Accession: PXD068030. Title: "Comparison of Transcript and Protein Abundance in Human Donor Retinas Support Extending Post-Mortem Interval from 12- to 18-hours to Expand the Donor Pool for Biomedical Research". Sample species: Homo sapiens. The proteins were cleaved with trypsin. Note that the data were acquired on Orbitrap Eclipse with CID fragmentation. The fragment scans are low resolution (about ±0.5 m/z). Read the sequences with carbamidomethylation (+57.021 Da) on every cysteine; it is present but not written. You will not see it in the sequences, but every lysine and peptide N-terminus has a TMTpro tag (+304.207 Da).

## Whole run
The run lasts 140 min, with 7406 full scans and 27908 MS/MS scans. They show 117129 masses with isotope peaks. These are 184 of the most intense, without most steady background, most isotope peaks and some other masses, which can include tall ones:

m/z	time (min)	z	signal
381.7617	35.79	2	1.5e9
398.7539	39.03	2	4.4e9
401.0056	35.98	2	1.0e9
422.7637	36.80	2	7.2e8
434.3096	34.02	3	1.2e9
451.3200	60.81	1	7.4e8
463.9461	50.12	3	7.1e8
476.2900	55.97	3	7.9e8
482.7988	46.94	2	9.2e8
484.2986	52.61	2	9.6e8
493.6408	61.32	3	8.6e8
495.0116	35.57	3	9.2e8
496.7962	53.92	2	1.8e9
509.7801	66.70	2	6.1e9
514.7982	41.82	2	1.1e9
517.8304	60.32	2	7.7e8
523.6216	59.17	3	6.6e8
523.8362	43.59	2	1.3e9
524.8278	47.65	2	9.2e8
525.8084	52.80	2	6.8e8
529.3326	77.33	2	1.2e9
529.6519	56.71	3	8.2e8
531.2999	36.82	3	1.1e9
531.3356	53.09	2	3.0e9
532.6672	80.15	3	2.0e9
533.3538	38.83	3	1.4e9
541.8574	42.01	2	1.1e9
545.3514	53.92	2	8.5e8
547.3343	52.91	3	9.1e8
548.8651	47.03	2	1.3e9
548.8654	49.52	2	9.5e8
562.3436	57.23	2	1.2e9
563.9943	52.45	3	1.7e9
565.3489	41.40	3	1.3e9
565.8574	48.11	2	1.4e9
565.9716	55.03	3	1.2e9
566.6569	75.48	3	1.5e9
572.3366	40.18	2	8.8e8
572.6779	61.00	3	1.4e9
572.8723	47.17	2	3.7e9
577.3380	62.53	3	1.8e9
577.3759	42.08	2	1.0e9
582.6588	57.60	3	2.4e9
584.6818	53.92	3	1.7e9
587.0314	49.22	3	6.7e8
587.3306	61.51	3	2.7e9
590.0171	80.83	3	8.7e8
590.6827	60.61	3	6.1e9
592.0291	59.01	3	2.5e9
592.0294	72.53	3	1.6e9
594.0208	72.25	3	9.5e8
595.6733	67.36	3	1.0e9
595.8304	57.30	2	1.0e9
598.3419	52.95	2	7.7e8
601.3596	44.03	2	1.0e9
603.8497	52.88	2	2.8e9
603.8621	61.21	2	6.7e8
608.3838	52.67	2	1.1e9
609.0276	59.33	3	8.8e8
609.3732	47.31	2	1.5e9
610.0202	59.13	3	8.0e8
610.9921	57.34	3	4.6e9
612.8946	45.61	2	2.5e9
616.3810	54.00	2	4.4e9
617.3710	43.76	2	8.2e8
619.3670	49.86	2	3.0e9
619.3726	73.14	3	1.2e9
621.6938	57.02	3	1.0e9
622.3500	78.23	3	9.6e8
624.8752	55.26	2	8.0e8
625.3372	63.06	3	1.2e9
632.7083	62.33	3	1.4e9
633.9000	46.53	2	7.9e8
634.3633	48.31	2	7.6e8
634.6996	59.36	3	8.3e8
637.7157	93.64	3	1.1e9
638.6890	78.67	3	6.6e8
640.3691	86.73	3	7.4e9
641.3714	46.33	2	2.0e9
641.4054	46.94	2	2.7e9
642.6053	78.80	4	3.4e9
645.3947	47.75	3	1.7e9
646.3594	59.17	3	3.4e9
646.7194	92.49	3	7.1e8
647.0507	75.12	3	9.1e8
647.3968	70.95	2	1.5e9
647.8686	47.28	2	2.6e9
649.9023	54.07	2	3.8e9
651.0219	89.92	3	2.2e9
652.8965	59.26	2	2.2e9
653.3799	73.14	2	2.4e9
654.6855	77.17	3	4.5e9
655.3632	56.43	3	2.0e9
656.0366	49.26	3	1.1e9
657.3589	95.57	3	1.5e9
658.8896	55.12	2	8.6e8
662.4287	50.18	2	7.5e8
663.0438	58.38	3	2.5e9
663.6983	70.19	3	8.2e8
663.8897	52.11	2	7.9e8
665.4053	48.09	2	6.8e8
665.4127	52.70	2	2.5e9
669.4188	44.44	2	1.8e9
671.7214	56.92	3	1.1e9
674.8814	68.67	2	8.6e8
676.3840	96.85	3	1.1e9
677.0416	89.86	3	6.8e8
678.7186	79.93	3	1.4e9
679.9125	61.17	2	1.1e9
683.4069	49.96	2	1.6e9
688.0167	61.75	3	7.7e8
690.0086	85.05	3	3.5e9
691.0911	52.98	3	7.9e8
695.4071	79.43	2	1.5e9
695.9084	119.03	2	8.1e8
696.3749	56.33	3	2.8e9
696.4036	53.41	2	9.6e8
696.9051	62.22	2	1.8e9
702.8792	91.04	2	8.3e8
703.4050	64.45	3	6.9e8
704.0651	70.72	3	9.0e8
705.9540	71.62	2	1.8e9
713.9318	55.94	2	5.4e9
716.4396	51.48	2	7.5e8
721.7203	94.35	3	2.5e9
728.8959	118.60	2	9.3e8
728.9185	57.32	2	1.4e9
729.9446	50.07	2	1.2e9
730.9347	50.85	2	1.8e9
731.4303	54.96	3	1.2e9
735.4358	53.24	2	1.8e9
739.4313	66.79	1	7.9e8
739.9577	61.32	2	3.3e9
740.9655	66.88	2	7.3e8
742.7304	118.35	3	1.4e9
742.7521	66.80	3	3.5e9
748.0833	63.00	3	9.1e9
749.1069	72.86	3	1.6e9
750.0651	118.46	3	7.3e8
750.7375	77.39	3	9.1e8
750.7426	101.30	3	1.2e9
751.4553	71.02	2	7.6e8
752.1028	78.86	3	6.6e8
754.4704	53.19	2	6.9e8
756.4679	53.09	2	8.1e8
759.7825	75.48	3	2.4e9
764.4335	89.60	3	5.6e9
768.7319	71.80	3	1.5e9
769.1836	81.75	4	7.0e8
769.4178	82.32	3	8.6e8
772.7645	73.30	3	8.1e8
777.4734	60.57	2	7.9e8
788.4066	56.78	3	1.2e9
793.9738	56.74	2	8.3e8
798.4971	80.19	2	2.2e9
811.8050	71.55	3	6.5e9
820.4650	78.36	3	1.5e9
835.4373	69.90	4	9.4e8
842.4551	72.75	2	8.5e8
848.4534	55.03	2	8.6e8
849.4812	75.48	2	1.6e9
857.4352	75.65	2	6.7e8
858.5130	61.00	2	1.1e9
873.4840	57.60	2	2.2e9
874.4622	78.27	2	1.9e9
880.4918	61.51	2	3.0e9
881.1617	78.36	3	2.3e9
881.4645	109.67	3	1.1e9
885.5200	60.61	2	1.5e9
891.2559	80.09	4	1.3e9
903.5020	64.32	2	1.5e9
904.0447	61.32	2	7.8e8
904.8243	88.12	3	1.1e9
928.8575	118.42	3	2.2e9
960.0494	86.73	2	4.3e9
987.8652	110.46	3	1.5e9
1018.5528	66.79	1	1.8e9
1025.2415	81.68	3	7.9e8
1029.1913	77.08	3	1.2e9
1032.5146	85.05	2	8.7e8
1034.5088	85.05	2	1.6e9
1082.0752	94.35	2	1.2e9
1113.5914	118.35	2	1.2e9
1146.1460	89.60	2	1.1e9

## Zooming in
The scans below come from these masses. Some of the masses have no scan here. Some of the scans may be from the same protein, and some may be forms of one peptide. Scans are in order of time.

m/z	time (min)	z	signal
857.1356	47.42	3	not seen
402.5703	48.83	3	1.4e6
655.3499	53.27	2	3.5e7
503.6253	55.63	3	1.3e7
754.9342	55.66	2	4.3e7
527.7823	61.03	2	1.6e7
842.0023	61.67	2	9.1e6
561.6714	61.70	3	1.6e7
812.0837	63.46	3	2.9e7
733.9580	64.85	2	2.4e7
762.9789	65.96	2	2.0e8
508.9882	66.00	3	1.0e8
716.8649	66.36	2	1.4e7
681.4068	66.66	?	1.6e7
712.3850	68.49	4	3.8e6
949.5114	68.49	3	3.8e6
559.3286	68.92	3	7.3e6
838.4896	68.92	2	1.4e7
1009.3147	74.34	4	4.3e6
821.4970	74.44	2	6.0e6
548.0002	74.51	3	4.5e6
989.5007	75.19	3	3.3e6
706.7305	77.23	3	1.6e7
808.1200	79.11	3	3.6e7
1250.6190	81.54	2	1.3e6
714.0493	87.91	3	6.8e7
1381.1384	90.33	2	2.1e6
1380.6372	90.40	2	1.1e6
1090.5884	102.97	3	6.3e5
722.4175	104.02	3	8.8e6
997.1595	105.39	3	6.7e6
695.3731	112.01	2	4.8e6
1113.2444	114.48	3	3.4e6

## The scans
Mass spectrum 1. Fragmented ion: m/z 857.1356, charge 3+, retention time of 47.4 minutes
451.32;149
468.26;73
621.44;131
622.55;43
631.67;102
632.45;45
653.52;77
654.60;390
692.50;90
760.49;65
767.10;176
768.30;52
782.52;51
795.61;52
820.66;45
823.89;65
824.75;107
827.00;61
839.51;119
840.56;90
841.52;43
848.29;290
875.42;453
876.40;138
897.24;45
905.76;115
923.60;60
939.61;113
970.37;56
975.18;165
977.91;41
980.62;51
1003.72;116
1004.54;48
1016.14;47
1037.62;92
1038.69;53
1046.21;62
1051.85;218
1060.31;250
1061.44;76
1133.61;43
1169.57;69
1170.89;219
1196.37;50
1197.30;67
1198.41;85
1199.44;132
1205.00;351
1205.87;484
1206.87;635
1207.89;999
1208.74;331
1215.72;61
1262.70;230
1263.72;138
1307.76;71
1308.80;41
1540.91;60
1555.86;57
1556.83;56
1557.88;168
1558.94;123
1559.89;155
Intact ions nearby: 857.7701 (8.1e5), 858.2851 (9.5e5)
Fragment assignments: 451.32 y_1 +K, 621.44 y_3 +GL, 692.50 y_4 +A, 923.60 y_6 +AC, 980.62 y_7 +G, 1037.62 y_8 +G, 1262.70 y_10 +PQ, 848.29 y_11++ +K, 905.76 y_12++ +D, 970.37 y_13++ +E, 1051.85 y_14++ +Y, 468.26 b_1 +Y, 760.49 b_3 +YE, 875.42 b_4 +D, 1307.76 b_5 +K, 654.60 b_5++, 767.10 b_7++ +PQ, 795.61 b_8++ +G, 823.89 b_9++ +G, 939.61 b_11++ +AC, 975.18 b_12++ +A, 1003.72 b_13++ +G, 1060.31 b_14++ +L, 622.55 y_3 isotope, 876.40 b_4 isotope, 1038.69 y_8 isotope, 1263.72 y_10 isotope, 1308.80 b_5 isotope
Proposed peptide: YYEDKPQGGACAGLK (very strong)

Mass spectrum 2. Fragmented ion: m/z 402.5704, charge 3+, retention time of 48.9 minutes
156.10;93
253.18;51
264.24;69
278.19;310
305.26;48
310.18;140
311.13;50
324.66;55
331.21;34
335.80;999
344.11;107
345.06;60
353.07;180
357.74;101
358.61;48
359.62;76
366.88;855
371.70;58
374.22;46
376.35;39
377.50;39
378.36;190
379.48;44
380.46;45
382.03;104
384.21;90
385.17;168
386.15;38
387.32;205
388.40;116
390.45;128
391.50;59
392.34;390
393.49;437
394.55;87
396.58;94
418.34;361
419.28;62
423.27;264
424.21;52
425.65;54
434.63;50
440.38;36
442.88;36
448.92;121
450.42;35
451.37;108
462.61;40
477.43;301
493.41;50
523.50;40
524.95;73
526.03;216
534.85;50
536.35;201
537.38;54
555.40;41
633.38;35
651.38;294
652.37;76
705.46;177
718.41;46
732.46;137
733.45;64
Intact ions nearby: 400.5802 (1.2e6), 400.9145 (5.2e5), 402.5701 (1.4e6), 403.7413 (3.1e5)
Fragment assignments: 156.10 y_1 +H, 253.18 y_2 +P, 310.18 y_3 +G, 423.27 y_4 +L, 536.35 y_5 +L, 651.38 y_6 +D, 418.34 b_1 +L, 555.40 b_2 +H, 278.19 b_2++, 335.80 b_3++ +D, 392.34 b_4++ +L, 448.92 b_5++ +L, 477.43 b_6++ +G, 526.03 b_7++ +P, 633.38 y_6-H2O, 396.58 p-H2O+++, 419.28 b_1 isotope, 424.21 y_4 isotope
Proposed peptide: LHDLLGPH (very strong)

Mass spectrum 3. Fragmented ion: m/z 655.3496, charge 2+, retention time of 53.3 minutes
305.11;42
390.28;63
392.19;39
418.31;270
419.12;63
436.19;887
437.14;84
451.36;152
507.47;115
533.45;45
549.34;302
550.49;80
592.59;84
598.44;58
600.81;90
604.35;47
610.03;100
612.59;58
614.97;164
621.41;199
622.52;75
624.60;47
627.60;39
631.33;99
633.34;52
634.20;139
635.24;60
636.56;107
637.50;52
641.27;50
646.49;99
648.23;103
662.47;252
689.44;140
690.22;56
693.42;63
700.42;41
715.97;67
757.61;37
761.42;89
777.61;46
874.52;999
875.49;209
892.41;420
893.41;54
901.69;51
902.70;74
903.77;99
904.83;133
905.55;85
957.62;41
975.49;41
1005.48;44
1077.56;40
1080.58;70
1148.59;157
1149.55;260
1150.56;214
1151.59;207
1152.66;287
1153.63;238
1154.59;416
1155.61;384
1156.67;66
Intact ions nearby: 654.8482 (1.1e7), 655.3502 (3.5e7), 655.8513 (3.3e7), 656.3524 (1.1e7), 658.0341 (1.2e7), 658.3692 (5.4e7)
Fragment assignments: 436.19 y_3 +TCR, 648.23 y_5 +PD, 761.42 y_6 +L, 892.41 y_7 +M, 418.31 b_1 +L, 549.34 b_2 +M, 662.47 b_3 +L, 874.52 b_5 +PD, 975.49 b_6 +T, 631.33 y_5-NH3, 957.62 b_6-H2O, 390.28 a_1, 646.49 p-H2O++, 437.14 y_3 isotope, 550.49 b_2 isotope, 875.49 b_5 isotope, 893.41 y_7 isotope
Proposed peptide: LMLPDTCR (very strong)

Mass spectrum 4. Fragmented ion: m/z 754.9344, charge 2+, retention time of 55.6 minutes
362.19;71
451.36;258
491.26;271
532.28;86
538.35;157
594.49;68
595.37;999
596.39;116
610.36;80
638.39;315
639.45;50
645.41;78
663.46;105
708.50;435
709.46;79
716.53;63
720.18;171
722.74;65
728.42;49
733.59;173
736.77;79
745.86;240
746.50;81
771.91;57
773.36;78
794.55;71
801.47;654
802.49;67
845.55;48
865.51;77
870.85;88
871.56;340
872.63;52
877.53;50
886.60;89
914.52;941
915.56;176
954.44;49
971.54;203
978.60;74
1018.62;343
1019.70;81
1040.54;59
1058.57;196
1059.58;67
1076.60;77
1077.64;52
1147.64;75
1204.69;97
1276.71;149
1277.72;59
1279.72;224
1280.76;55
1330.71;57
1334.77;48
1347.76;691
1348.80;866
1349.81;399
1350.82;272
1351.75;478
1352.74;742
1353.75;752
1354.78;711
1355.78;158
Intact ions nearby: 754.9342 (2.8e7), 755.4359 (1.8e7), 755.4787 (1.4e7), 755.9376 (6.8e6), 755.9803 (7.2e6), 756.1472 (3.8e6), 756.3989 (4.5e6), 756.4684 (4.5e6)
Fragment assignments: 451.36 y_1 +K, 538.35 y_2 +S, 595.37 y_3 +G, 708.50 y_4 +I, 871.56 y_5 +Y, 1018.62 y_6 +F, 1147.64 y_7 +E, 362.19 b_1 +G, 491.26 b_2 +E, 638.39 b_3 +F, 801.47 b_4 +Y, 914.52 b_5 +I, 971.54 b_6 +G, 1058.57 b_7 +S, 1040.54 b_7-H2O, 610.36 a_3, 773.36 a_4, 745.86 p-H2O++, 596.39 y_3 isotope, 639.45 b_3 isotope, 709.46 y_4 isotope, 802.49 b_4 isotope, 872.63 y_5 isotope, 915.56 b_5 isotope, 1019.70 y_6 isotope, 1059.58 b_7 isotope
Proposed peptide: GEFYIGSK (very strong)

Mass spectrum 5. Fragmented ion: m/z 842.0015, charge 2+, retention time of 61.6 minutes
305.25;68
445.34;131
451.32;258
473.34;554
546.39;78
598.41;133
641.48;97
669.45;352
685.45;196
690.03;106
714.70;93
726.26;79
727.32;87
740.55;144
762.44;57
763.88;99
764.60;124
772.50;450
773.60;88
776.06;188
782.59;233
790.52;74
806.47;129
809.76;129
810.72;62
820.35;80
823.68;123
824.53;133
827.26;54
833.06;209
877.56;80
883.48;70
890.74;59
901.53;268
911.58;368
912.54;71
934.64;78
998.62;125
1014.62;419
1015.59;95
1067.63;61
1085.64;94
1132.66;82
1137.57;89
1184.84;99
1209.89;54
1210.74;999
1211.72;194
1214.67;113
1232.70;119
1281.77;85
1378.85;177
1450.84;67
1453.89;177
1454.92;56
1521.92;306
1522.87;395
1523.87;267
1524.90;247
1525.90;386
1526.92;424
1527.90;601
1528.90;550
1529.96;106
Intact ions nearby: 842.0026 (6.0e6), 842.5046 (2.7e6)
Fragment assignments: 451.32 y_1 +K, 598.41 y_2 +F, 685.45 y_3 +S, 772.50 y_4 +S, 901.53 y_5 +E, 1014.62 y_6 +L, 1210.74 y_8 +PV, 1281.77 y_9 +A, 473.34 b_2 +PA, 669.45 b_4 +PV, 782.59 b_5 +L, 911.58 b_6 +E, 998.62 b_7 +S, 1085.64 b_8 +S, 1232.70 b_9 +F, 883.48 y_5-H2O, 764.60 b_5-H2O, 1067.63 b_8-H2O, 1214.67 b_9-H2O, 445.34 a_2, 641.48 a_4 or y_9++, 833.06 p-H2O++, 773.60 y_4 isotope, 912.54 b_6 isotope, 1015.59 y_6 isotope, 1211.72 y_8 isotope
Proposed peptide: PAPVLESSFK (very strong)

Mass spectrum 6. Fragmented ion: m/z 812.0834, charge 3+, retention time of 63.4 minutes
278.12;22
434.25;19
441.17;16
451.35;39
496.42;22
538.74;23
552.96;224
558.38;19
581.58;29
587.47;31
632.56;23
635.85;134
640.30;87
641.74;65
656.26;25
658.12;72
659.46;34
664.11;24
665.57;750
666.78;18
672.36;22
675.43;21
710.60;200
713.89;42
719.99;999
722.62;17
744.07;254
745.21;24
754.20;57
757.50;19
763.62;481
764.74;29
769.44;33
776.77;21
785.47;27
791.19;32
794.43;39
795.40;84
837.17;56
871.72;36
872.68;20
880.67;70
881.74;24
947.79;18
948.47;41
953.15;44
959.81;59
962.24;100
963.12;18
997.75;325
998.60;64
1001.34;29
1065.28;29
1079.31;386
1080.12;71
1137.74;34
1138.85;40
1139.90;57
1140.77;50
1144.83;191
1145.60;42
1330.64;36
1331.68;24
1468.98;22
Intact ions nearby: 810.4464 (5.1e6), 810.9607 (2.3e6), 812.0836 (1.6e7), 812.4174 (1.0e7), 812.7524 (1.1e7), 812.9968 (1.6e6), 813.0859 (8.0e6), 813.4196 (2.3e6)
Fragment assignments: 278.12 y_2 +MQ, 441.17 y_3 +Y, 675.43 y_5 +YA, 948.47 y_7 +WS, 1330.64 y_11, 1001.34 y_14++ +THK, 434.25 b_1 +E, 672.36 b_3 +TH, 552.96 b_4++ +K, 744.07 b_8++, 837.17 b_9++ +W, 880.67 b_10++ +S, 962.24 b_11++ +Y, 997.75 b_12++ +A, 665.57 b_12+++, 1079.31 b_13++ +Y, 719.99 b_13+++, 1144.83 b_14++ +M, 763.62 b_14+++, 635.85 b_11-H2O+++, 1331.68 y_11 isotope
Proposed peptide: ETHKPLGDWSYAYMQ (very strong)

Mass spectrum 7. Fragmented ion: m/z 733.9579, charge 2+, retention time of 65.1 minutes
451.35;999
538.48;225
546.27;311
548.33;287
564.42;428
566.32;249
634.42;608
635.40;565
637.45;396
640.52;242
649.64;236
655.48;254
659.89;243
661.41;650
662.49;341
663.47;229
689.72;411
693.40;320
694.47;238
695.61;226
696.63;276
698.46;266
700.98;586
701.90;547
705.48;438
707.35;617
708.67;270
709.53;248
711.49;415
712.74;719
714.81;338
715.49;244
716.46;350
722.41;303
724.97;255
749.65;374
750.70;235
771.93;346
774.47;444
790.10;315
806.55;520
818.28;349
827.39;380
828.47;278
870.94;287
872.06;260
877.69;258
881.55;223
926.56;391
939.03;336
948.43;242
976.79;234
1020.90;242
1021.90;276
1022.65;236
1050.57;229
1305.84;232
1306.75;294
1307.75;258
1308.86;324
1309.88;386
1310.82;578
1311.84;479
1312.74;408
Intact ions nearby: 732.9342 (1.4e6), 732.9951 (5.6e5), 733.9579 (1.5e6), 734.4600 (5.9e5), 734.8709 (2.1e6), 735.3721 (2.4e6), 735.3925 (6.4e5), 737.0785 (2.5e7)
Fragment assignments: 451.35 y_1 +K, 548.33 y_2 +P, 661.41 y_3 +L, 774.47 y_4 +L, 564.42 b_3 +GTT, 693.40 b_4 +E, 806.55 b_5 +L, 546.27 b_3-H2O, 724.97 p-H2O++, 662.49 y_3 isotope
Proposed peptide: GTTELLPK (moderate)

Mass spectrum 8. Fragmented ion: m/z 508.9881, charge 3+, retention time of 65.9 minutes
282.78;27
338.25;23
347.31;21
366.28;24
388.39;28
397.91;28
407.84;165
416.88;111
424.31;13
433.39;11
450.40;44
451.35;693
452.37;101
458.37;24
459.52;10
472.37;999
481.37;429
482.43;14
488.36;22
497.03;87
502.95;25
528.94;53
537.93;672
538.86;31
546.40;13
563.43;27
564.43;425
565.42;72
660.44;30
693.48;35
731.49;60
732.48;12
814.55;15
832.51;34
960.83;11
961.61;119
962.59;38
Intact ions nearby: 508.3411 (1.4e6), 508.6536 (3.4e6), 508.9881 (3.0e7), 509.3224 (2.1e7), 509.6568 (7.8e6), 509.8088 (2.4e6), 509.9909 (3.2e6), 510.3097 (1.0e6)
Fragment assignments: 451.35 y_1 +K, 564.43 y_2 +L, 282.78 y_2++, 693.48 y_3 +E, 347.31 y_3++, 397.91 y_4++ +T, 660.44 b_3 +LLE, 731.49 b_4 +A, 366.28 b_4++, 832.51 b_5 +T, 416.88 b_5++, 961.61 b_6 +E, 481.37 b_6++, 537.93 b_7++ +L, 407.84 b_5-H2O++, 472.37 b_6-H2O++, 528.94 b_7-H2O++, 452.37 y_1 isotope, 565.42 y_2 isotope, 732.48 b_4 isotope, 962.59 b_6 isotope
Proposed peptide: LLEATELK (strong)

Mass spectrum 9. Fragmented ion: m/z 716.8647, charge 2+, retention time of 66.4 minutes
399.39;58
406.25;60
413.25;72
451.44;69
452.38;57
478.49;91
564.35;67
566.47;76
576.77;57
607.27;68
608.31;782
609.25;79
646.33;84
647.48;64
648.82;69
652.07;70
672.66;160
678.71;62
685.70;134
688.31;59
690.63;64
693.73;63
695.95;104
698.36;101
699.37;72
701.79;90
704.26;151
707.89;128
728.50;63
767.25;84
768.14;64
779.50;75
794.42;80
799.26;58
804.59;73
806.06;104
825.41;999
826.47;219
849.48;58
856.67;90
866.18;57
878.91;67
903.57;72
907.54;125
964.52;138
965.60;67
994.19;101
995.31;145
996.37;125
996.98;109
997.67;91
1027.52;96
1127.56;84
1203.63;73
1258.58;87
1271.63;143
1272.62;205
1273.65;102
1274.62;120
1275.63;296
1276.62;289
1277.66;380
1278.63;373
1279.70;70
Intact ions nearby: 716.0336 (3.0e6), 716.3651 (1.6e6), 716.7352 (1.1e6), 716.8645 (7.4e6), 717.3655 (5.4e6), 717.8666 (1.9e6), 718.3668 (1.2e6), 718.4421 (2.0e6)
Fragment assignments: 825.41 y_6, 413.25 y_6++, 1027.52 y_8 +SD, 406.25 b_1 +T, 608.31 b_3 +SD, 794.42 b_4 +W, 907.54 b_5 +L, 964.52 b_6 +G, 1127.56 b_7 +Y, 1258.58 b_8 +M, 707.89 p-H2O++, 609.25 b_3 isotope, 826.47 y_6 isotope, 965.60 b_6 isotope
Proposed peptide: TSDWLGYMR (very strong)

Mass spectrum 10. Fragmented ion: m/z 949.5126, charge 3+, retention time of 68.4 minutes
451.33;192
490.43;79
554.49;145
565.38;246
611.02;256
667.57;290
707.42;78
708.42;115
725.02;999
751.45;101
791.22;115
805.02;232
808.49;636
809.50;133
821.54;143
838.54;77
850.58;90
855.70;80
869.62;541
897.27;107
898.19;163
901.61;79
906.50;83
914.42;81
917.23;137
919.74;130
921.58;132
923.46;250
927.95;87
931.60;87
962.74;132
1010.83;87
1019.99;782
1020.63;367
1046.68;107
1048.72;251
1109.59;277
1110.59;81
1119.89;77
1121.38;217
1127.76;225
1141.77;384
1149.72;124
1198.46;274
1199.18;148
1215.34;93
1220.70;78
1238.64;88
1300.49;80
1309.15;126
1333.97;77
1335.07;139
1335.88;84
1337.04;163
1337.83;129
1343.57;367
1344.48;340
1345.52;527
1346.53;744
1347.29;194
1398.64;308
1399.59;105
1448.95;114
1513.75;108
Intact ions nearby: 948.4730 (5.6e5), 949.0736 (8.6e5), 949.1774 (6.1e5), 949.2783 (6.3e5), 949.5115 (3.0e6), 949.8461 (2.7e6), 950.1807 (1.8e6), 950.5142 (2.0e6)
Fragment assignments: 451.33 y_1 +K, 565.38 y_2 +N, 751.45 y_3 +W, 808.49 y_4 +G, 923.46 y_5 +D, 1109.59 y_7 +GE, 1238.64 y_8 +E, 1398.64 y_9 +C, 1513.75 y_10 +D, 1215.34 y_15++, 850.58 b_2 +LK, 490.43 b_3++ +E, 554.49 b_4++ +Q, 1220.70 b_5 +L, 1333.97 b_6 +L, 667.57 b_6++, 1448.95 b_7 +D, 725.02 b_7++, 869.62 b_9++ +CE, 898.19 b_10++ +G, 962.74 b_11++ +E, 1019.99 b_12++ +D, 1048.72 b_13++ +G, 1141.77 b_14++ +W, 906.50 y_5-NH3, 611.02 b_5++ or y_8-H2O++, 805.02 b_8++ or y_11-H2O++, 809.50 y_4 isotope, 1110.59 y_7 isotope, 1399.59 y_9 isotope
Proposed peptide: LKEQLLDCEGEDGWNK (very strong)

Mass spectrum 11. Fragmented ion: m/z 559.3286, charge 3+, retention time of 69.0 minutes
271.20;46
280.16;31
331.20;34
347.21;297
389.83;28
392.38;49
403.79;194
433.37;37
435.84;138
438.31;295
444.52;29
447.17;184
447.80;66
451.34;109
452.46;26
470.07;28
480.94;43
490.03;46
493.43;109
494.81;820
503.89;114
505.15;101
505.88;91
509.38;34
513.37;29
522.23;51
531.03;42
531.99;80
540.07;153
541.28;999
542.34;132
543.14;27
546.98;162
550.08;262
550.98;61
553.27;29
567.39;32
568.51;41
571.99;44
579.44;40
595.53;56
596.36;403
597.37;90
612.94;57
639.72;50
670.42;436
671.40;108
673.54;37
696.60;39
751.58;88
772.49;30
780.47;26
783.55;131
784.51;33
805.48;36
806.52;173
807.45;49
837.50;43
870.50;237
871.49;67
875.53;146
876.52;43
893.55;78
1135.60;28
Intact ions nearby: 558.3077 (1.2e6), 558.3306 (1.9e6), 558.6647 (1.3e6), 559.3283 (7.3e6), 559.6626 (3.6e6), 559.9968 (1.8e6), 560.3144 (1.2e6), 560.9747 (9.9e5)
Fragment assignments: 331.20 y_3 +GVR, 541.28 y_5 +PI, 271.20 y_5++, 670.42 y_6 +E, 783.55 y_7 +I, 392.38 y_7++, 870.50 y_8 +S, 435.84 y_8++, 433.37 b_2 +GA, 596.36 b_3 +Y, 347.21 b_4++ +P, 806.52 b_5 +L, 403.79 b_5++, 893.55 b_6 +S, 447.17 b_6++, 503.89 b_7++ +I, 1135.60 b_8 +E, 673.54 b_10++ +PI, 751.58 b_12++ +GV, 531.99 y_10-H2O++, 875.53 b_6-H2O, 438.31 b_6-H2O++, 494.81 b_7-H2O++, 542.34 y_5 isotope, 597.37 b_3 isotope, 671.40 y_6 isotope, 784.51 y_7 isotope, 807.45 b_5 isotope, 871.49 y_8 isotope, 876.52 b_6-H2O isotope
Proposed peptide: GAYPLSIEPIGVR (very strong)

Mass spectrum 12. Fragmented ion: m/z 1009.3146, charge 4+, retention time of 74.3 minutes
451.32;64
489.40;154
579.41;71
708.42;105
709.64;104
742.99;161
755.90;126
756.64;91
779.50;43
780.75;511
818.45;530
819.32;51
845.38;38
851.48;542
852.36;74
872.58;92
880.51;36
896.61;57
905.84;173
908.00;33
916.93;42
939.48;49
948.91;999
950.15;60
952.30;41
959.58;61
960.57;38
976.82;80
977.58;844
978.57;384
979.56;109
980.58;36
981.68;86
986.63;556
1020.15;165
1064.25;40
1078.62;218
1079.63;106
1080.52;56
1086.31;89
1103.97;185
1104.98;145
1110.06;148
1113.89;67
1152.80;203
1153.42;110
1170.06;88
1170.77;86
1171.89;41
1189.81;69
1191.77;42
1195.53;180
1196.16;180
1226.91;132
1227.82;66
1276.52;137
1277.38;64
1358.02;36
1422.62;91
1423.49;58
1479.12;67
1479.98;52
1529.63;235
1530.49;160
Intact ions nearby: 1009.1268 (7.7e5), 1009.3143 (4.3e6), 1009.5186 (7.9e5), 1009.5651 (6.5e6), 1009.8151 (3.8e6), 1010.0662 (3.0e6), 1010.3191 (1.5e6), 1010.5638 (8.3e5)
Fragment assignments: 451.32 y_1 +K, 579.41 y_2 +Q, 708.42 y_3 +E, 779.50 y_4 +A, 880.51 y_5 +T, 977.58 y_6 +P, 489.40 y_6++, 1078.62 y_7 +T, 1191.77 y_8 +L, 1170.77 y_18++, 755.90 b_5++, 1064.25 b_11++, 1113.89 b_12++ +V, 780.75 b_13+++ +L, 1226.91 b_14++ +I, 818.45 b_14+++, 1276.52 b_15++ +V, 851.48 b_15+++, 1358.02 b_16++ +Y, 905.84 b_16+++, 1422.62 b_17++ +E, 1479.12 b_18++ +L, 986.63 b_18+++, 1529.63 b_19++ +T, 1020.15 b_19+++, 1086.31 b_21+++ +PT, 1195.53 b_24+++ +AEQ, 959.58 y_6-H2O, 948.91 b_17+++ or b_9++, 1152.80 b_2-NH3 or b_23+++, 1170.06 b_13++ or b_2, 978.57 y_6 isotope, 1079.63 y_7 isotope
Proposed peptide: KKPEDSPSDDDVLIVYELTPTAEQK (very strong)

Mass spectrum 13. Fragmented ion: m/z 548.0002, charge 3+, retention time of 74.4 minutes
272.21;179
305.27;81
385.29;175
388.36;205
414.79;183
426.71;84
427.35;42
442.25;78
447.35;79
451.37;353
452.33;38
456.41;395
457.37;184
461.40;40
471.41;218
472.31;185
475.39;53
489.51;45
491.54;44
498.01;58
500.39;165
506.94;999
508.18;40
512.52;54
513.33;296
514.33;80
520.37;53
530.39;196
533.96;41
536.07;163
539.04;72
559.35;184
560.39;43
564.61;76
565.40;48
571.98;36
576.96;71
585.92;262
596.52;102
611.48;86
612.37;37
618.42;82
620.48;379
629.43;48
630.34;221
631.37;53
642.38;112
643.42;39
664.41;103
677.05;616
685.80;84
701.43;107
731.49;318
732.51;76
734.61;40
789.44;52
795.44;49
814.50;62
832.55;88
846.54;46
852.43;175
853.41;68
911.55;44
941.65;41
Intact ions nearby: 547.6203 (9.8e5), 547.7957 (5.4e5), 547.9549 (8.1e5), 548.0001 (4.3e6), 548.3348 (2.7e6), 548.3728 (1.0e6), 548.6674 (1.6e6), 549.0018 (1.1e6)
Fragment assignments: 272.21 y_2 +PR, 385.29 y_3 +I, 472.31 y_4 +S, 559.35 y_5 +S, 630.34 y_6 +A, 701.43 y_7 +A, 814.50 y_8 +L, 911.55 y_9 +P, 456.41 y_9++, 618.42 b_3 +ALE, 731.49 b_4 +L, 414.79 b_5++ +P, 941.65 b_6 +L, 506.94 b_7++ +A, 585.92 b_9++ +AS, 629.43 b_10++ +S, 685.80 b_11++ +I, 734.61 b_12++ +P, 620.48 b_10-H2O++, 677.05 b_11-H2O++, 461.40 a_2, 471.41 b_6++ or b_2-H2O, 560.39 y_5 isotope, 631.37 y_6 isotope, 732.51 b_4 isotope
Proposed peptide: ALELPLAASSIPR (very strong)

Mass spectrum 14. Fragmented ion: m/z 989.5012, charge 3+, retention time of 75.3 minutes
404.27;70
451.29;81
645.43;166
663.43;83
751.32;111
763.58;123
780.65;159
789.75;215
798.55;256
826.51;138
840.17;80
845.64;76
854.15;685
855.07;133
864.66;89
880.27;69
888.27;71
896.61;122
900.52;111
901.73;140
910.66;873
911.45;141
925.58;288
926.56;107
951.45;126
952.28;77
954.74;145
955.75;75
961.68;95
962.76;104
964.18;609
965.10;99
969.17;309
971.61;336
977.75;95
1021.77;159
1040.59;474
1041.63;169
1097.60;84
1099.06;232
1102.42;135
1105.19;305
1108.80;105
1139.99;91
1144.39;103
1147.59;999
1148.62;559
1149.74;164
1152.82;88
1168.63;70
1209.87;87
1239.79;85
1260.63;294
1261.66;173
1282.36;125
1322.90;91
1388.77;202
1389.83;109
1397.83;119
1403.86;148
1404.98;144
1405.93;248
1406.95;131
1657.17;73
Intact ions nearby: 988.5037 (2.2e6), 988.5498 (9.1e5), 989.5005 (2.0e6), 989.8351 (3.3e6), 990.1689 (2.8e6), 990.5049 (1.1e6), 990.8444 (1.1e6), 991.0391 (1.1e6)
Fragment assignments: 751.32 y_6, 880.27 y_7 +E, 951.45 y_8 +A, 1147.59 y_10 +PV, 1260.63 y_11 +L, 1388.77 y_12 +Q, 763.58 y_13++ +H, 864.66 y_15++ +TT, 964.18 y_18++ +GAA, 1021.77 y_19++ +N(deam), 1152.82 y_21++ +YV, 1282.36 y_23++ +MQ, 404.27 b_1 +V, 663.43 b_3 +MQ, 826.51 b_4 +Y, 925.58 b_5 +V, 1040.59 b_6 +N(deam), 1097.60 b_7 +G, 1168.63 b_8 +A, 1239.79 b_9 +A, 854.15 b_13++, 910.66 b_14++ +L, 1108.80 b_18++, 1144.39 b_19++ +A, 1209.87 b_20++ +M, 645.43 b_3-H2O, 901.73 b_14-H2O++, 926.56 b_5 isotope, 952.28 y_8 isotope, 1041.63 b_6 isotope, 1148.62 y_10 isotope, 1261.66 y_11 isotope, 1389.83 y_12 isotope
Proposed peptide: VMQYVN(deam)GAATTHQLPVAEAMLTCR (very strong)

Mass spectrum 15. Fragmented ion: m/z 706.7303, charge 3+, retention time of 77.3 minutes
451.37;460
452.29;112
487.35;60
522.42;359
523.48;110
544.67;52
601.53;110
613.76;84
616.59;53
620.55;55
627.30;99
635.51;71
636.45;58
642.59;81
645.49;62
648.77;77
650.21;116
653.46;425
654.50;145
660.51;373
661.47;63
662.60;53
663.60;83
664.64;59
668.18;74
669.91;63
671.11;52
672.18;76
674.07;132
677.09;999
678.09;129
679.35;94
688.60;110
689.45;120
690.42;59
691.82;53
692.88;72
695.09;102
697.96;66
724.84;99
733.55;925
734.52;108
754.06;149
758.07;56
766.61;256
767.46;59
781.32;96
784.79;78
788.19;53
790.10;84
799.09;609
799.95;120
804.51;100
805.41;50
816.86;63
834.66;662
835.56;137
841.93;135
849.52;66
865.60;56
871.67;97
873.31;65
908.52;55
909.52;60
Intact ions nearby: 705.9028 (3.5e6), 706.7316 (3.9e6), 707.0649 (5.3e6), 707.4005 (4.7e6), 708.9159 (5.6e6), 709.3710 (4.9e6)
Fragment assignments: 451.37 y_1 +K, 522.42 y_2 +A, 653.46 y_3 +M, 766.61 y_4 +I, 781.32 b_4, 909.52 b_5 +Q, 677.09 b_9++, 733.55 b_10++ +I, 799.09 b_11++ +M, 834.66 b_12++ +A, 452.29 y_1 isotope, 523.48 y_2 isotope, 654.50 y_3 isotope, 767.46 y_4 isotope
Proposed peptide: SEFLQESNLIMAK (very strong)

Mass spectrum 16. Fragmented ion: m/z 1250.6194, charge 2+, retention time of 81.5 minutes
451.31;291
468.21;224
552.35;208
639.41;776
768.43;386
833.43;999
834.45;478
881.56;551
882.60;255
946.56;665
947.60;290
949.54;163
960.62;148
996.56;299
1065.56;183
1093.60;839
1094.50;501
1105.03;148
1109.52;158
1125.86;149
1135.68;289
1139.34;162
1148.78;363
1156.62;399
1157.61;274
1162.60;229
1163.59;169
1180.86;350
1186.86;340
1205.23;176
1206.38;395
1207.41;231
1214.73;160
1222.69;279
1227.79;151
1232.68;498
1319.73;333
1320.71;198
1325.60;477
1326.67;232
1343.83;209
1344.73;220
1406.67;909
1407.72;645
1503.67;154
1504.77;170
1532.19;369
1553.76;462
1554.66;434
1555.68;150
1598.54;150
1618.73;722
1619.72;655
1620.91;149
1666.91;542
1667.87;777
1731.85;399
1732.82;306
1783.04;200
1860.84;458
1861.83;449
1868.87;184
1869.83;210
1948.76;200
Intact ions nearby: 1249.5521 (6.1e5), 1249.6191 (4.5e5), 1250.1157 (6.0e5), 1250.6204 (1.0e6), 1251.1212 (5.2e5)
Fragment assignments: 451.31 y_1 +K, 552.35 y_2 +T, 639.41 y_3 +S, 768.43 y_4 +E, 881.56 y_5 +I, 996.56 y_6 +D, 1156.62 y_7 +C, 1319.73 y_8 +Y, 1406.67 y_9 +S, 1553.76 y_10 +F, 1666.91 y_11 +L, 1868.87 y_13 +SD, 468.21 b_1 +Y, 833.43 b_4 +YSD, 946.56 b_5 +L, 1093.60 b_6 +F, 1503.67 b_9 +SYC, 1618.73 b_10 +D, 1731.85 b_11 +I, 1860.84 b_12 +E, 1162.60 b_7-H2O, 1065.56 a_6, 834.45 b_4 isotope, 882.60 y_5 isotope, 947.60 b_5 isotope, 1094.50 b_6 isotope, 1157.61 y_7 isotope, 1163.59 b_7-H2O isotope, 1320.71 y_8 isotope, 1407.72 y_9 isotope, 1504.77 b_9 isotope, 1554.66 y_10 isotope, 1619.72 b_10 isotope, 1732.82 b_11 isotope, 1861.83 b_12 isotope, 1869.83 y_13 isotope
Proposed peptide: YYSDLFSYCDIESTK isolated at M+1 (very strong)

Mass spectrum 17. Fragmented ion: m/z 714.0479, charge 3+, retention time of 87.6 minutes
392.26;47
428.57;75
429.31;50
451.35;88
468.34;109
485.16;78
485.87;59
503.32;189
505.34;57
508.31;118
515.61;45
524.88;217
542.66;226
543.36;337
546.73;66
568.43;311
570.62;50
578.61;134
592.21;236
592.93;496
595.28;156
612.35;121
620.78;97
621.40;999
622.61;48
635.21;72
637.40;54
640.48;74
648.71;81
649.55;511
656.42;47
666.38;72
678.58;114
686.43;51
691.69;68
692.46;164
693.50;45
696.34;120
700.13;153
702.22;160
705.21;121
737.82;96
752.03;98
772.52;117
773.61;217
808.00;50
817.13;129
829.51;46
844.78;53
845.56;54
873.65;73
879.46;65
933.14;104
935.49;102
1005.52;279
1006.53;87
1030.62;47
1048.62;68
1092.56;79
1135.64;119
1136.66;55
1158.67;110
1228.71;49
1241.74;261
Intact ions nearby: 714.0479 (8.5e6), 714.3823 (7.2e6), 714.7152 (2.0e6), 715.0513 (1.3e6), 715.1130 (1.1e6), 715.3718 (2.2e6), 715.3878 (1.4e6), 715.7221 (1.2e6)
Fragment assignments: 508.31 y_4, 595.28 y_5 +S, 666.38 y_6 +A, 1005.52 y_9 +PEL, 503.32 y_9++, 1092.56 y_10 +S, 546.73 y_10++, 592.21 b_2 +TW, 935.49 b_5 +TLE, 1048.62 b_6 +L, 1135.64 b_7 +S, 568.43 b_7++, 737.82 b_10++ +PEL, 773.61 b_11++ +A, 817.13 b_12++ +S, 933.14 b_14++ +MT, 1030.62 b_6-H2O, 808.00 b_12-H2O++, 873.65 b_13-H2O++, 1006.53 y_9 isotope, 1136.66 b_7 isotope
Proposed peptide: TWTLELSPELASMTTR (very strong)

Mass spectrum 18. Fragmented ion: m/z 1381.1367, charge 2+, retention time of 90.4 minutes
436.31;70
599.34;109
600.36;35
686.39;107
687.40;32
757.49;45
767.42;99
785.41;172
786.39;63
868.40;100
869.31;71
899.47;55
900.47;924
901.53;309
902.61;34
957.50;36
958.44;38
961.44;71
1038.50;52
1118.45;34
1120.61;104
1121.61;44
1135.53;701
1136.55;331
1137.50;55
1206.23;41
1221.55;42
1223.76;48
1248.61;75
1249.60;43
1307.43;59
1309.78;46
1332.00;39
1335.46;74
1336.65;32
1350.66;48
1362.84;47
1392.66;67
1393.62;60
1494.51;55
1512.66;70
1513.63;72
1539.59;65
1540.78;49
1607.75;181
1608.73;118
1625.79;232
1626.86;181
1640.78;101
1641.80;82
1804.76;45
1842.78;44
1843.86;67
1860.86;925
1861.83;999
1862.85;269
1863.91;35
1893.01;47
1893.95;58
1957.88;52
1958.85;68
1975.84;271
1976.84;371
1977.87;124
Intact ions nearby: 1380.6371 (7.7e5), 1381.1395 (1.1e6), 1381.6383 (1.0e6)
Fragment assignments: 868.40 y_7, 1038.50 y_9 +GL, 1135.53 y_10 +P, 1248.61 y_11 +L, 1392.66 y_13 +GS, 1539.59 y_14 +F, 1640.78 y_15 +T, 1860.86 y_17 +GY, 1975.84 y_18 +N(deam), 436.31 b_1 +M, 599.34 b_2 +Y, 686.39 b_3 +S, 785.41 b_4 +V, 900.47 b_5 +N(deam), 957.50 b_6 +G, 1120.61 b_7 +Y, 1221.55 b_8 +T, 1512.66 b_11 +FGS, 1625.79 b_12 +L, 1893.01 b_15 +PGL, 1118.45 y_10-NH3, 1842.78 y_17-H2O, 1843.86 y_17-NH3, 1957.88 y_18-H2O, 767.42 b_4-H2O, 1350.66 b_9-H2O, 1607.75 b_12-H2O, 757.49 a_4, 600.36 b_2 isotope, 687.40 b_3 isotope, 786.39 b_4 isotope, 869.31 y_7 isotope, 901.53 b_5 isotope, 1121.61 b_7 isotope, 1136.55 y_10 isotope, 1249.60 y_11 isotope, 1393.62 y_13 isotope, 1513.63 b_11 isotope, 1540.78 y_14 isotope, 1608.73 b_12-H2O isotope, 1626.86 b_12 isotope, 1641.80 y_15 isotope, 1861.83 y_17 isotope, 1893.95 b_15 isotope, 1976.84 y_18 isotope
Proposed peptide: MYSVN(deam)GYTFGSLPGLSMCAEDR isolated at M+1 (strong)

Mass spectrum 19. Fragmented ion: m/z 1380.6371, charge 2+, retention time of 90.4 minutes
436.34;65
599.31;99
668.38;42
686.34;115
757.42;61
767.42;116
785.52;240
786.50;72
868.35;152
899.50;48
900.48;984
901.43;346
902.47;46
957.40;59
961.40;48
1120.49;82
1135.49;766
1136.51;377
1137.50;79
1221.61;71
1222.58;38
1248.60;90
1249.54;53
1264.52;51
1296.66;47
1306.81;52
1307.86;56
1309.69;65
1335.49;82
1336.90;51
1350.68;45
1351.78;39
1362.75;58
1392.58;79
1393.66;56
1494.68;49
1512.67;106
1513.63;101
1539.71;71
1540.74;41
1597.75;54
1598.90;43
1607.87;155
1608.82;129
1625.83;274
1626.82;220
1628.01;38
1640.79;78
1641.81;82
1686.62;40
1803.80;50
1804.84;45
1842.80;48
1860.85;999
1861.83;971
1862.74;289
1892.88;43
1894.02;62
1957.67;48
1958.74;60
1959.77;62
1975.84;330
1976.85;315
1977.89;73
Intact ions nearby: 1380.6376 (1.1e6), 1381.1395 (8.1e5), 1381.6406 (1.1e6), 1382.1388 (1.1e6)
Fragment assignments: 868.35 y_7, 1135.49 y_10 +PGL, 1248.60 y_11 +L, 1335.49 y_12 +S, 1392.58 y_13 +G, 1539.71 y_14 +F, 1640.79 y_15 +T, 1803.80 y_16 +Y, 1860.85 y_17 +G, 1975.84 y_18 +N(deam), 436.34 b_1 +M, 599.31 b_2 +Y, 686.34 b_3 +S, 785.52 b_4 +V, 900.48 b_5 +N(deam), 957.40 b_6 +G, 1120.49 b_7 +Y, 1221.61 b_8 +T, 1512.67 b_11 +FGS, 1625.83 b_12 +L, 1892.88 b_15 +PGL, 1842.80 y_17-H2O, 668.38 b_3-H2O, 767.42 b_4-H2O, 1350.68 b_9-H2O, 1494.68 b_11-H2O, 1607.87 b_12-H2O, 757.42 a_4, 1597.75 a_12, 786.50 b_4 isotope, 901.43 b_5 isotope, 1136.51 y_10 isotope, 1222.58 b_8 isotope, 1249.54 y_11 isotope, 1351.78 b_9-H2O isotope, 1393.66 y_13 isotope, 1513.63 b_11 isotope, 1540.74 y_14 isotope, 1608.82 b_12-H2O isotope, 1626.82 b_12 isotope, 1641.81 y_15 isotope, 1804.84 y_16 isotope, 1861.83 y_17 isotope, 1894.02 b_15 isotope, 1976.85 y_18 isotope
Proposed peptide: MYSVN(deam)GYTFGSLPGLSMCAEDR (very strong)

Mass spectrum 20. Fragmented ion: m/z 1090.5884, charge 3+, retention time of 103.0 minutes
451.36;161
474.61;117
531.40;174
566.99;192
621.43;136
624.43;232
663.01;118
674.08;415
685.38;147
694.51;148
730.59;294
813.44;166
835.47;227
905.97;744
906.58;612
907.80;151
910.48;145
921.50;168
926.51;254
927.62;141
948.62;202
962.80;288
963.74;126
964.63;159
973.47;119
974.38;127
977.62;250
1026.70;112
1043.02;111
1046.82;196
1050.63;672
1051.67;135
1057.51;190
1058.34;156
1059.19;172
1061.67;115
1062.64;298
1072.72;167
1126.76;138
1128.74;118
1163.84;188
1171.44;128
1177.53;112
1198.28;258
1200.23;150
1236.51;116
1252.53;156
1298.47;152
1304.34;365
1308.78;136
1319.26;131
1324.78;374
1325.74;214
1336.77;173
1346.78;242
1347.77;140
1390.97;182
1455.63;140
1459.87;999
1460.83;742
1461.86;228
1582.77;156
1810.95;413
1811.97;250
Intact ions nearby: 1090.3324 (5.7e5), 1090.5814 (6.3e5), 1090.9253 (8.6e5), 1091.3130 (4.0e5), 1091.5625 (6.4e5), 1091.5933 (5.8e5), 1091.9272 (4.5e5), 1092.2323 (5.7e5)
Fragment assignments: 451.36 y_1 +K, 685.38 y_3 +SM(ox), 813.44 y_4 +Q, 926.51 y_5 +L, 1126.76 y_7 +TV, 1324.78 y_9 +PT, 663.01 y_9++, 1810.95 y_13, 905.97 y_13++, 962.80 y_14++ +L, 835.47 b_5, 948.62 b_6 +I, 1061.67 b_7 +L, 566.99 b_8++ +A, 1346.78 b_10 +DV, 674.08 b_10++, 1459.87 b_11 +L, 730.59 b_11++, 973.47 b_15++, 1072.72 b_17++ +PT, 1336.77 b_22++, 964.63 b_15-H2O++, 1163.84 b_19-H2O++, 927.62 y_5 isotope, 1325.74 y_9 isotope, 1347.77 b_10 isotope, 1460.83 b_11 isotope, 1811.97 y_13 isotope
Proposed peptide: TDSINILADVLPEEMPTTVLQSM(ox)K (very strong)

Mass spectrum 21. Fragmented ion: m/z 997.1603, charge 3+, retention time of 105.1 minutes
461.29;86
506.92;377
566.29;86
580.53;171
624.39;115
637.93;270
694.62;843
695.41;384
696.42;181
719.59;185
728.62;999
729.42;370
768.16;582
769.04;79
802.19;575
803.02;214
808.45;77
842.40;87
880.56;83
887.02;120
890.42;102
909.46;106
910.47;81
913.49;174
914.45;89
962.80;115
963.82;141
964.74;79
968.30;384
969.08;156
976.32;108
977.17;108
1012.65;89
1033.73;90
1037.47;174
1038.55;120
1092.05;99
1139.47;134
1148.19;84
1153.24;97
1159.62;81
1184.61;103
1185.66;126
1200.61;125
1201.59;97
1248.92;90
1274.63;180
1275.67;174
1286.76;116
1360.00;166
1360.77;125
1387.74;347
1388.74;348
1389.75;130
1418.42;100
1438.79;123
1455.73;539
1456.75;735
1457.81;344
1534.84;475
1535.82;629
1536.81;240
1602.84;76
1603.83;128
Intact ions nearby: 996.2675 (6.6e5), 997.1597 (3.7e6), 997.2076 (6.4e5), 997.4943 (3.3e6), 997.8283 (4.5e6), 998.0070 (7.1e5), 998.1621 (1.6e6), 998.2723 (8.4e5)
Fragment assignments: 566.29 y_4, 808.45 y_6 +LE, 909.46 y_7 +T, 1037.47 y_8 +Q, 1200.61 y_9 +Y, 1455.73 y_12 +PGT, 728.62 y_12++, 1602.84 y_13 +F, 802.19 y_13++, 461.29 b_2 +GV, 624.39 b_3 +Y, 913.49 b_6 +SSD, 1012.65 b_7 +V, 506.92 b_7++, 1159.62 b_8 +F, 580.53 b_8++, 1274.63 b_9 +D, 1387.74 b_10 +I, 1534.84 b_11 +F, 768.16 b_11++, 1148.19 b_18++, 1360.00 b_21++ +EM(ox)F, 968.30 b_15-H2O++, 914.45 b_6 isotope, 1038.55 y_8 isotope, 1201.59 y_9 isotope, 1275.67 b_9 isotope, 1388.74 b_10 isotope
Proposed peptide: GVYSSDVFDIFPGTYQTLEM(ox)FPR (very strong)

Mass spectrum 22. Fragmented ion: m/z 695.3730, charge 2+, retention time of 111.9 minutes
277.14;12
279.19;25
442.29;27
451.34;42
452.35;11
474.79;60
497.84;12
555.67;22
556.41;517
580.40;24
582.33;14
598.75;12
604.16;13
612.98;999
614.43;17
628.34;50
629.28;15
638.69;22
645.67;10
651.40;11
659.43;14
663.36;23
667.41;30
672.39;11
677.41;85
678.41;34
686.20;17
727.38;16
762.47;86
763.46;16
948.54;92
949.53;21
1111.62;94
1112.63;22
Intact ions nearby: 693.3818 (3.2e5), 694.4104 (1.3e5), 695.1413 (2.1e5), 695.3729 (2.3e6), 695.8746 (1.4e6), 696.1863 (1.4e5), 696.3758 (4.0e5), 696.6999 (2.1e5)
Fragment assignments: 279.19 y_2 +LF, 442.29 y_3 +Y, 628.34 y_4 +W, 663.36 b_4, 762.47 b_5 +V, 948.54 b_6 +W, 1111.62 b_7 +Y, 629.28 y_4 isotope, 763.46 b_5 isotope, 949.53 b_6 isotope, 1112.63 b_7 isotope
Proposed peptide: GDSVVWYLF (strong)

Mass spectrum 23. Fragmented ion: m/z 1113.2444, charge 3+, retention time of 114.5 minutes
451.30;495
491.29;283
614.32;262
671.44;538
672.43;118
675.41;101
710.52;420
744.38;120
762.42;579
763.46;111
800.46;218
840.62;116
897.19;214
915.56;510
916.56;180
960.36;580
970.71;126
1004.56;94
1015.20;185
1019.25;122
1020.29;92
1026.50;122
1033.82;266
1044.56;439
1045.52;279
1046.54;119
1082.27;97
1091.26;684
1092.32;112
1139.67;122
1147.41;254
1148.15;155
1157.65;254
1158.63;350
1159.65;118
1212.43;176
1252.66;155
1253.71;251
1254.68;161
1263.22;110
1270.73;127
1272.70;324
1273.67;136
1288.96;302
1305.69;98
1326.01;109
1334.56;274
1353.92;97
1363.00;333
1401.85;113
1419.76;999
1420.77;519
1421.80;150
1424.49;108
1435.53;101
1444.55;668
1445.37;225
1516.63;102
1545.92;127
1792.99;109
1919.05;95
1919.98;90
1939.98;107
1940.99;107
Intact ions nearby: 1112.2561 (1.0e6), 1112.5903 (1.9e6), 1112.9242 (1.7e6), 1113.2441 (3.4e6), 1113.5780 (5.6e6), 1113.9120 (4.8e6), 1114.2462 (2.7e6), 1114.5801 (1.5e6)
Fragment assignments: 451.30 y_1 +K, 614.32 y_2 +Y, 671.44 y_3 +G, 800.46 y_4 +E, 915.56 y_5 +D, 1044.56 y_6 +E, 1157.65 y_7 +L, 1270.73 y_8 +L, 1545.92 y_10 +FQ, 1919.05 y_13 +PYL, 960.36 y_13++, 1033.82 y_14++ +F, 1147.41 y_16++ +LN, 1288.96 y_19++ +PGE, 1424.49 y_22++ +PSS, 491.29 b_2 +GE, 675.41 b_4 +PS, 762.42 b_5 +S, 1158.63 b_9, 1272.70 b_10 +N, 1419.76 b_11 +F, 710.52 b_11++, 840.62 b_13++ +PY, 1792.99 b_14 +L, 897.19 b_14++, 1939.98 b_15 +F, 970.71 b_15++, 1091.26 b_17++ +QL, 1212.43 b_19++ +LE, 1334.56 b_21++ +DE, 1363.00 b_22++ +G, 1444.55 b_23++ +Y, 1026.50 y_6-H2O, 1139.67 y_7-H2O, 1252.66 y_8-H2O, 1253.71 y_8-NH3, 744.38 b_5-H2O, 1353.92 b_22-H2O++, 1082.27 b_17-H2O++ or y_15-NH3++, 672.43 y_3 isotope, 763.46 b_5 isotope, 1159.65 b_9 isotope, 1273.67 b_10 isotope, 1420.77 b_11 isotope, 1919.98 y_13 isotope, 1940.99 b_15 isotope
Proposed peptide: GEPSSPGELNFPYLFQLLEDEGYK (very strong)

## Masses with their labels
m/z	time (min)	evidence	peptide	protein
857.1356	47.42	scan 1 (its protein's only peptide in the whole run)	YYEDKPQGGACAGLK	COA5 (rests on one peptide)
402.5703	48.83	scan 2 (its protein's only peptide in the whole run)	LHDLLGPH	CHD5 (or a close relative) (rests on one peptide)
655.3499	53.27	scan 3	LMLPDTCR	AP3B2
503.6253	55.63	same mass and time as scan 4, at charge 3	GEFYIGSK	CP
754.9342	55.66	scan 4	GEFYIGSK	CP
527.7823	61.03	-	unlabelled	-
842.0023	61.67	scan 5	PAPVLESSFK	AP3B2
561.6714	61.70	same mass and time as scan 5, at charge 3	PAPVLESSFK	AP3B2
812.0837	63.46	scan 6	ETHKPLGDWSYAYMQ	ALDH4A1
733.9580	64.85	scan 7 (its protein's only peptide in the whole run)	GTTELLPK (uncertain)	POLG, if the peptide is right (rests on one peptide)
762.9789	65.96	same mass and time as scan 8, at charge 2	LLEATELK	-
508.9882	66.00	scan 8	LLEATELK	-
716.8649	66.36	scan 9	TSDWLGYMR	PACS1
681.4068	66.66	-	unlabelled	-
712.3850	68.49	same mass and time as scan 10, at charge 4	LKEQLLDCEGEDGWNK	RANBP2 (or a close relative)
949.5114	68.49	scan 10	LKEQLLDCEGEDGWNK	RANBP2 (or a close relative)
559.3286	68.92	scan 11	GAYPLSIEPIGVR	CP
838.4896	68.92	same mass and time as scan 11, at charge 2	GAYPLSIEPIGVR	CP
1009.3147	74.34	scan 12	KKPEDSPSDDDVLIVYELTPTAEQK	RANBP2
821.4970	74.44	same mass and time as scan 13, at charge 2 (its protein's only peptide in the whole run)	ALELPLAASSIPR	MAP1S (rests on one peptide)
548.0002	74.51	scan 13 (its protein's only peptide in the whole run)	ALELPLAASSIPR	MAP1S (rests on one peptide)
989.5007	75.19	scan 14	VMQYVN(deam)GAATTHQLPVAEAMLTCR	PACS1
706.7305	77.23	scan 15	SEFLQESNLIMAK	TTC7B
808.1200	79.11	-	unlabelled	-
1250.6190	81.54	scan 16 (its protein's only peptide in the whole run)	YYSDLFSYCDIESTK isolated at M+1	REPS1 (rests on one peptide)
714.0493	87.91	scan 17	TWTLELSPELASMTTR	NUP205
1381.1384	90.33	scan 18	MYSVN(deam)GYTFGSLPGLSMCAEDR isolated at M+1	CP
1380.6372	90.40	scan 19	MYSVN(deam)GYTFGSLPGLSMCAEDR	CP
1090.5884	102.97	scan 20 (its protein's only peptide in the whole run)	TDSINILADVLPEEMPTTVLQSM(ox)K	STRIP1 (rests on one peptide)
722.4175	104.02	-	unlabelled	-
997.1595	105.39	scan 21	GVYSSDVFDIFPGTYQTLEM(ox)FPR	CP
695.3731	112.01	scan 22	GDSVVWYLF	CP
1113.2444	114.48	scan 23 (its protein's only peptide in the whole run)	GEPSSPGELNFPYLFQLLEDEGYK	HYI (rests on one peptide)

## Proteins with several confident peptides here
- Scans 3 and 5: 2 peptides of AP-3 complex subunit beta-2 (AP3B2, Q13367). These scans cover residues 608-617 and 999-1006 of its 1082 residues.
- Scans 4, 11, 18, 19, 21 and 22: 5 peptides of Ceruloplasmin (CP, P00450). These scans cover residues 259-280, 469-481, 639-647, 771-778 and 1009-1031 of its 1065 residues.
- Scans 9 and 14: 2 peptides of Phosphofurin acidic cluster sorting protein 1 (PACS1, Q6VY07). These scans cover residues 650-658 and 710-733 of its 963 residues.
- Scans 10 and 12: 2 peptides of E3 SUMO-protein ligase RanBP2 (RANBP2, P49792). These scans cover residues 134-149 and 2621-2645 of its 3224 residues. 1 of the peptides could also come from a close relative.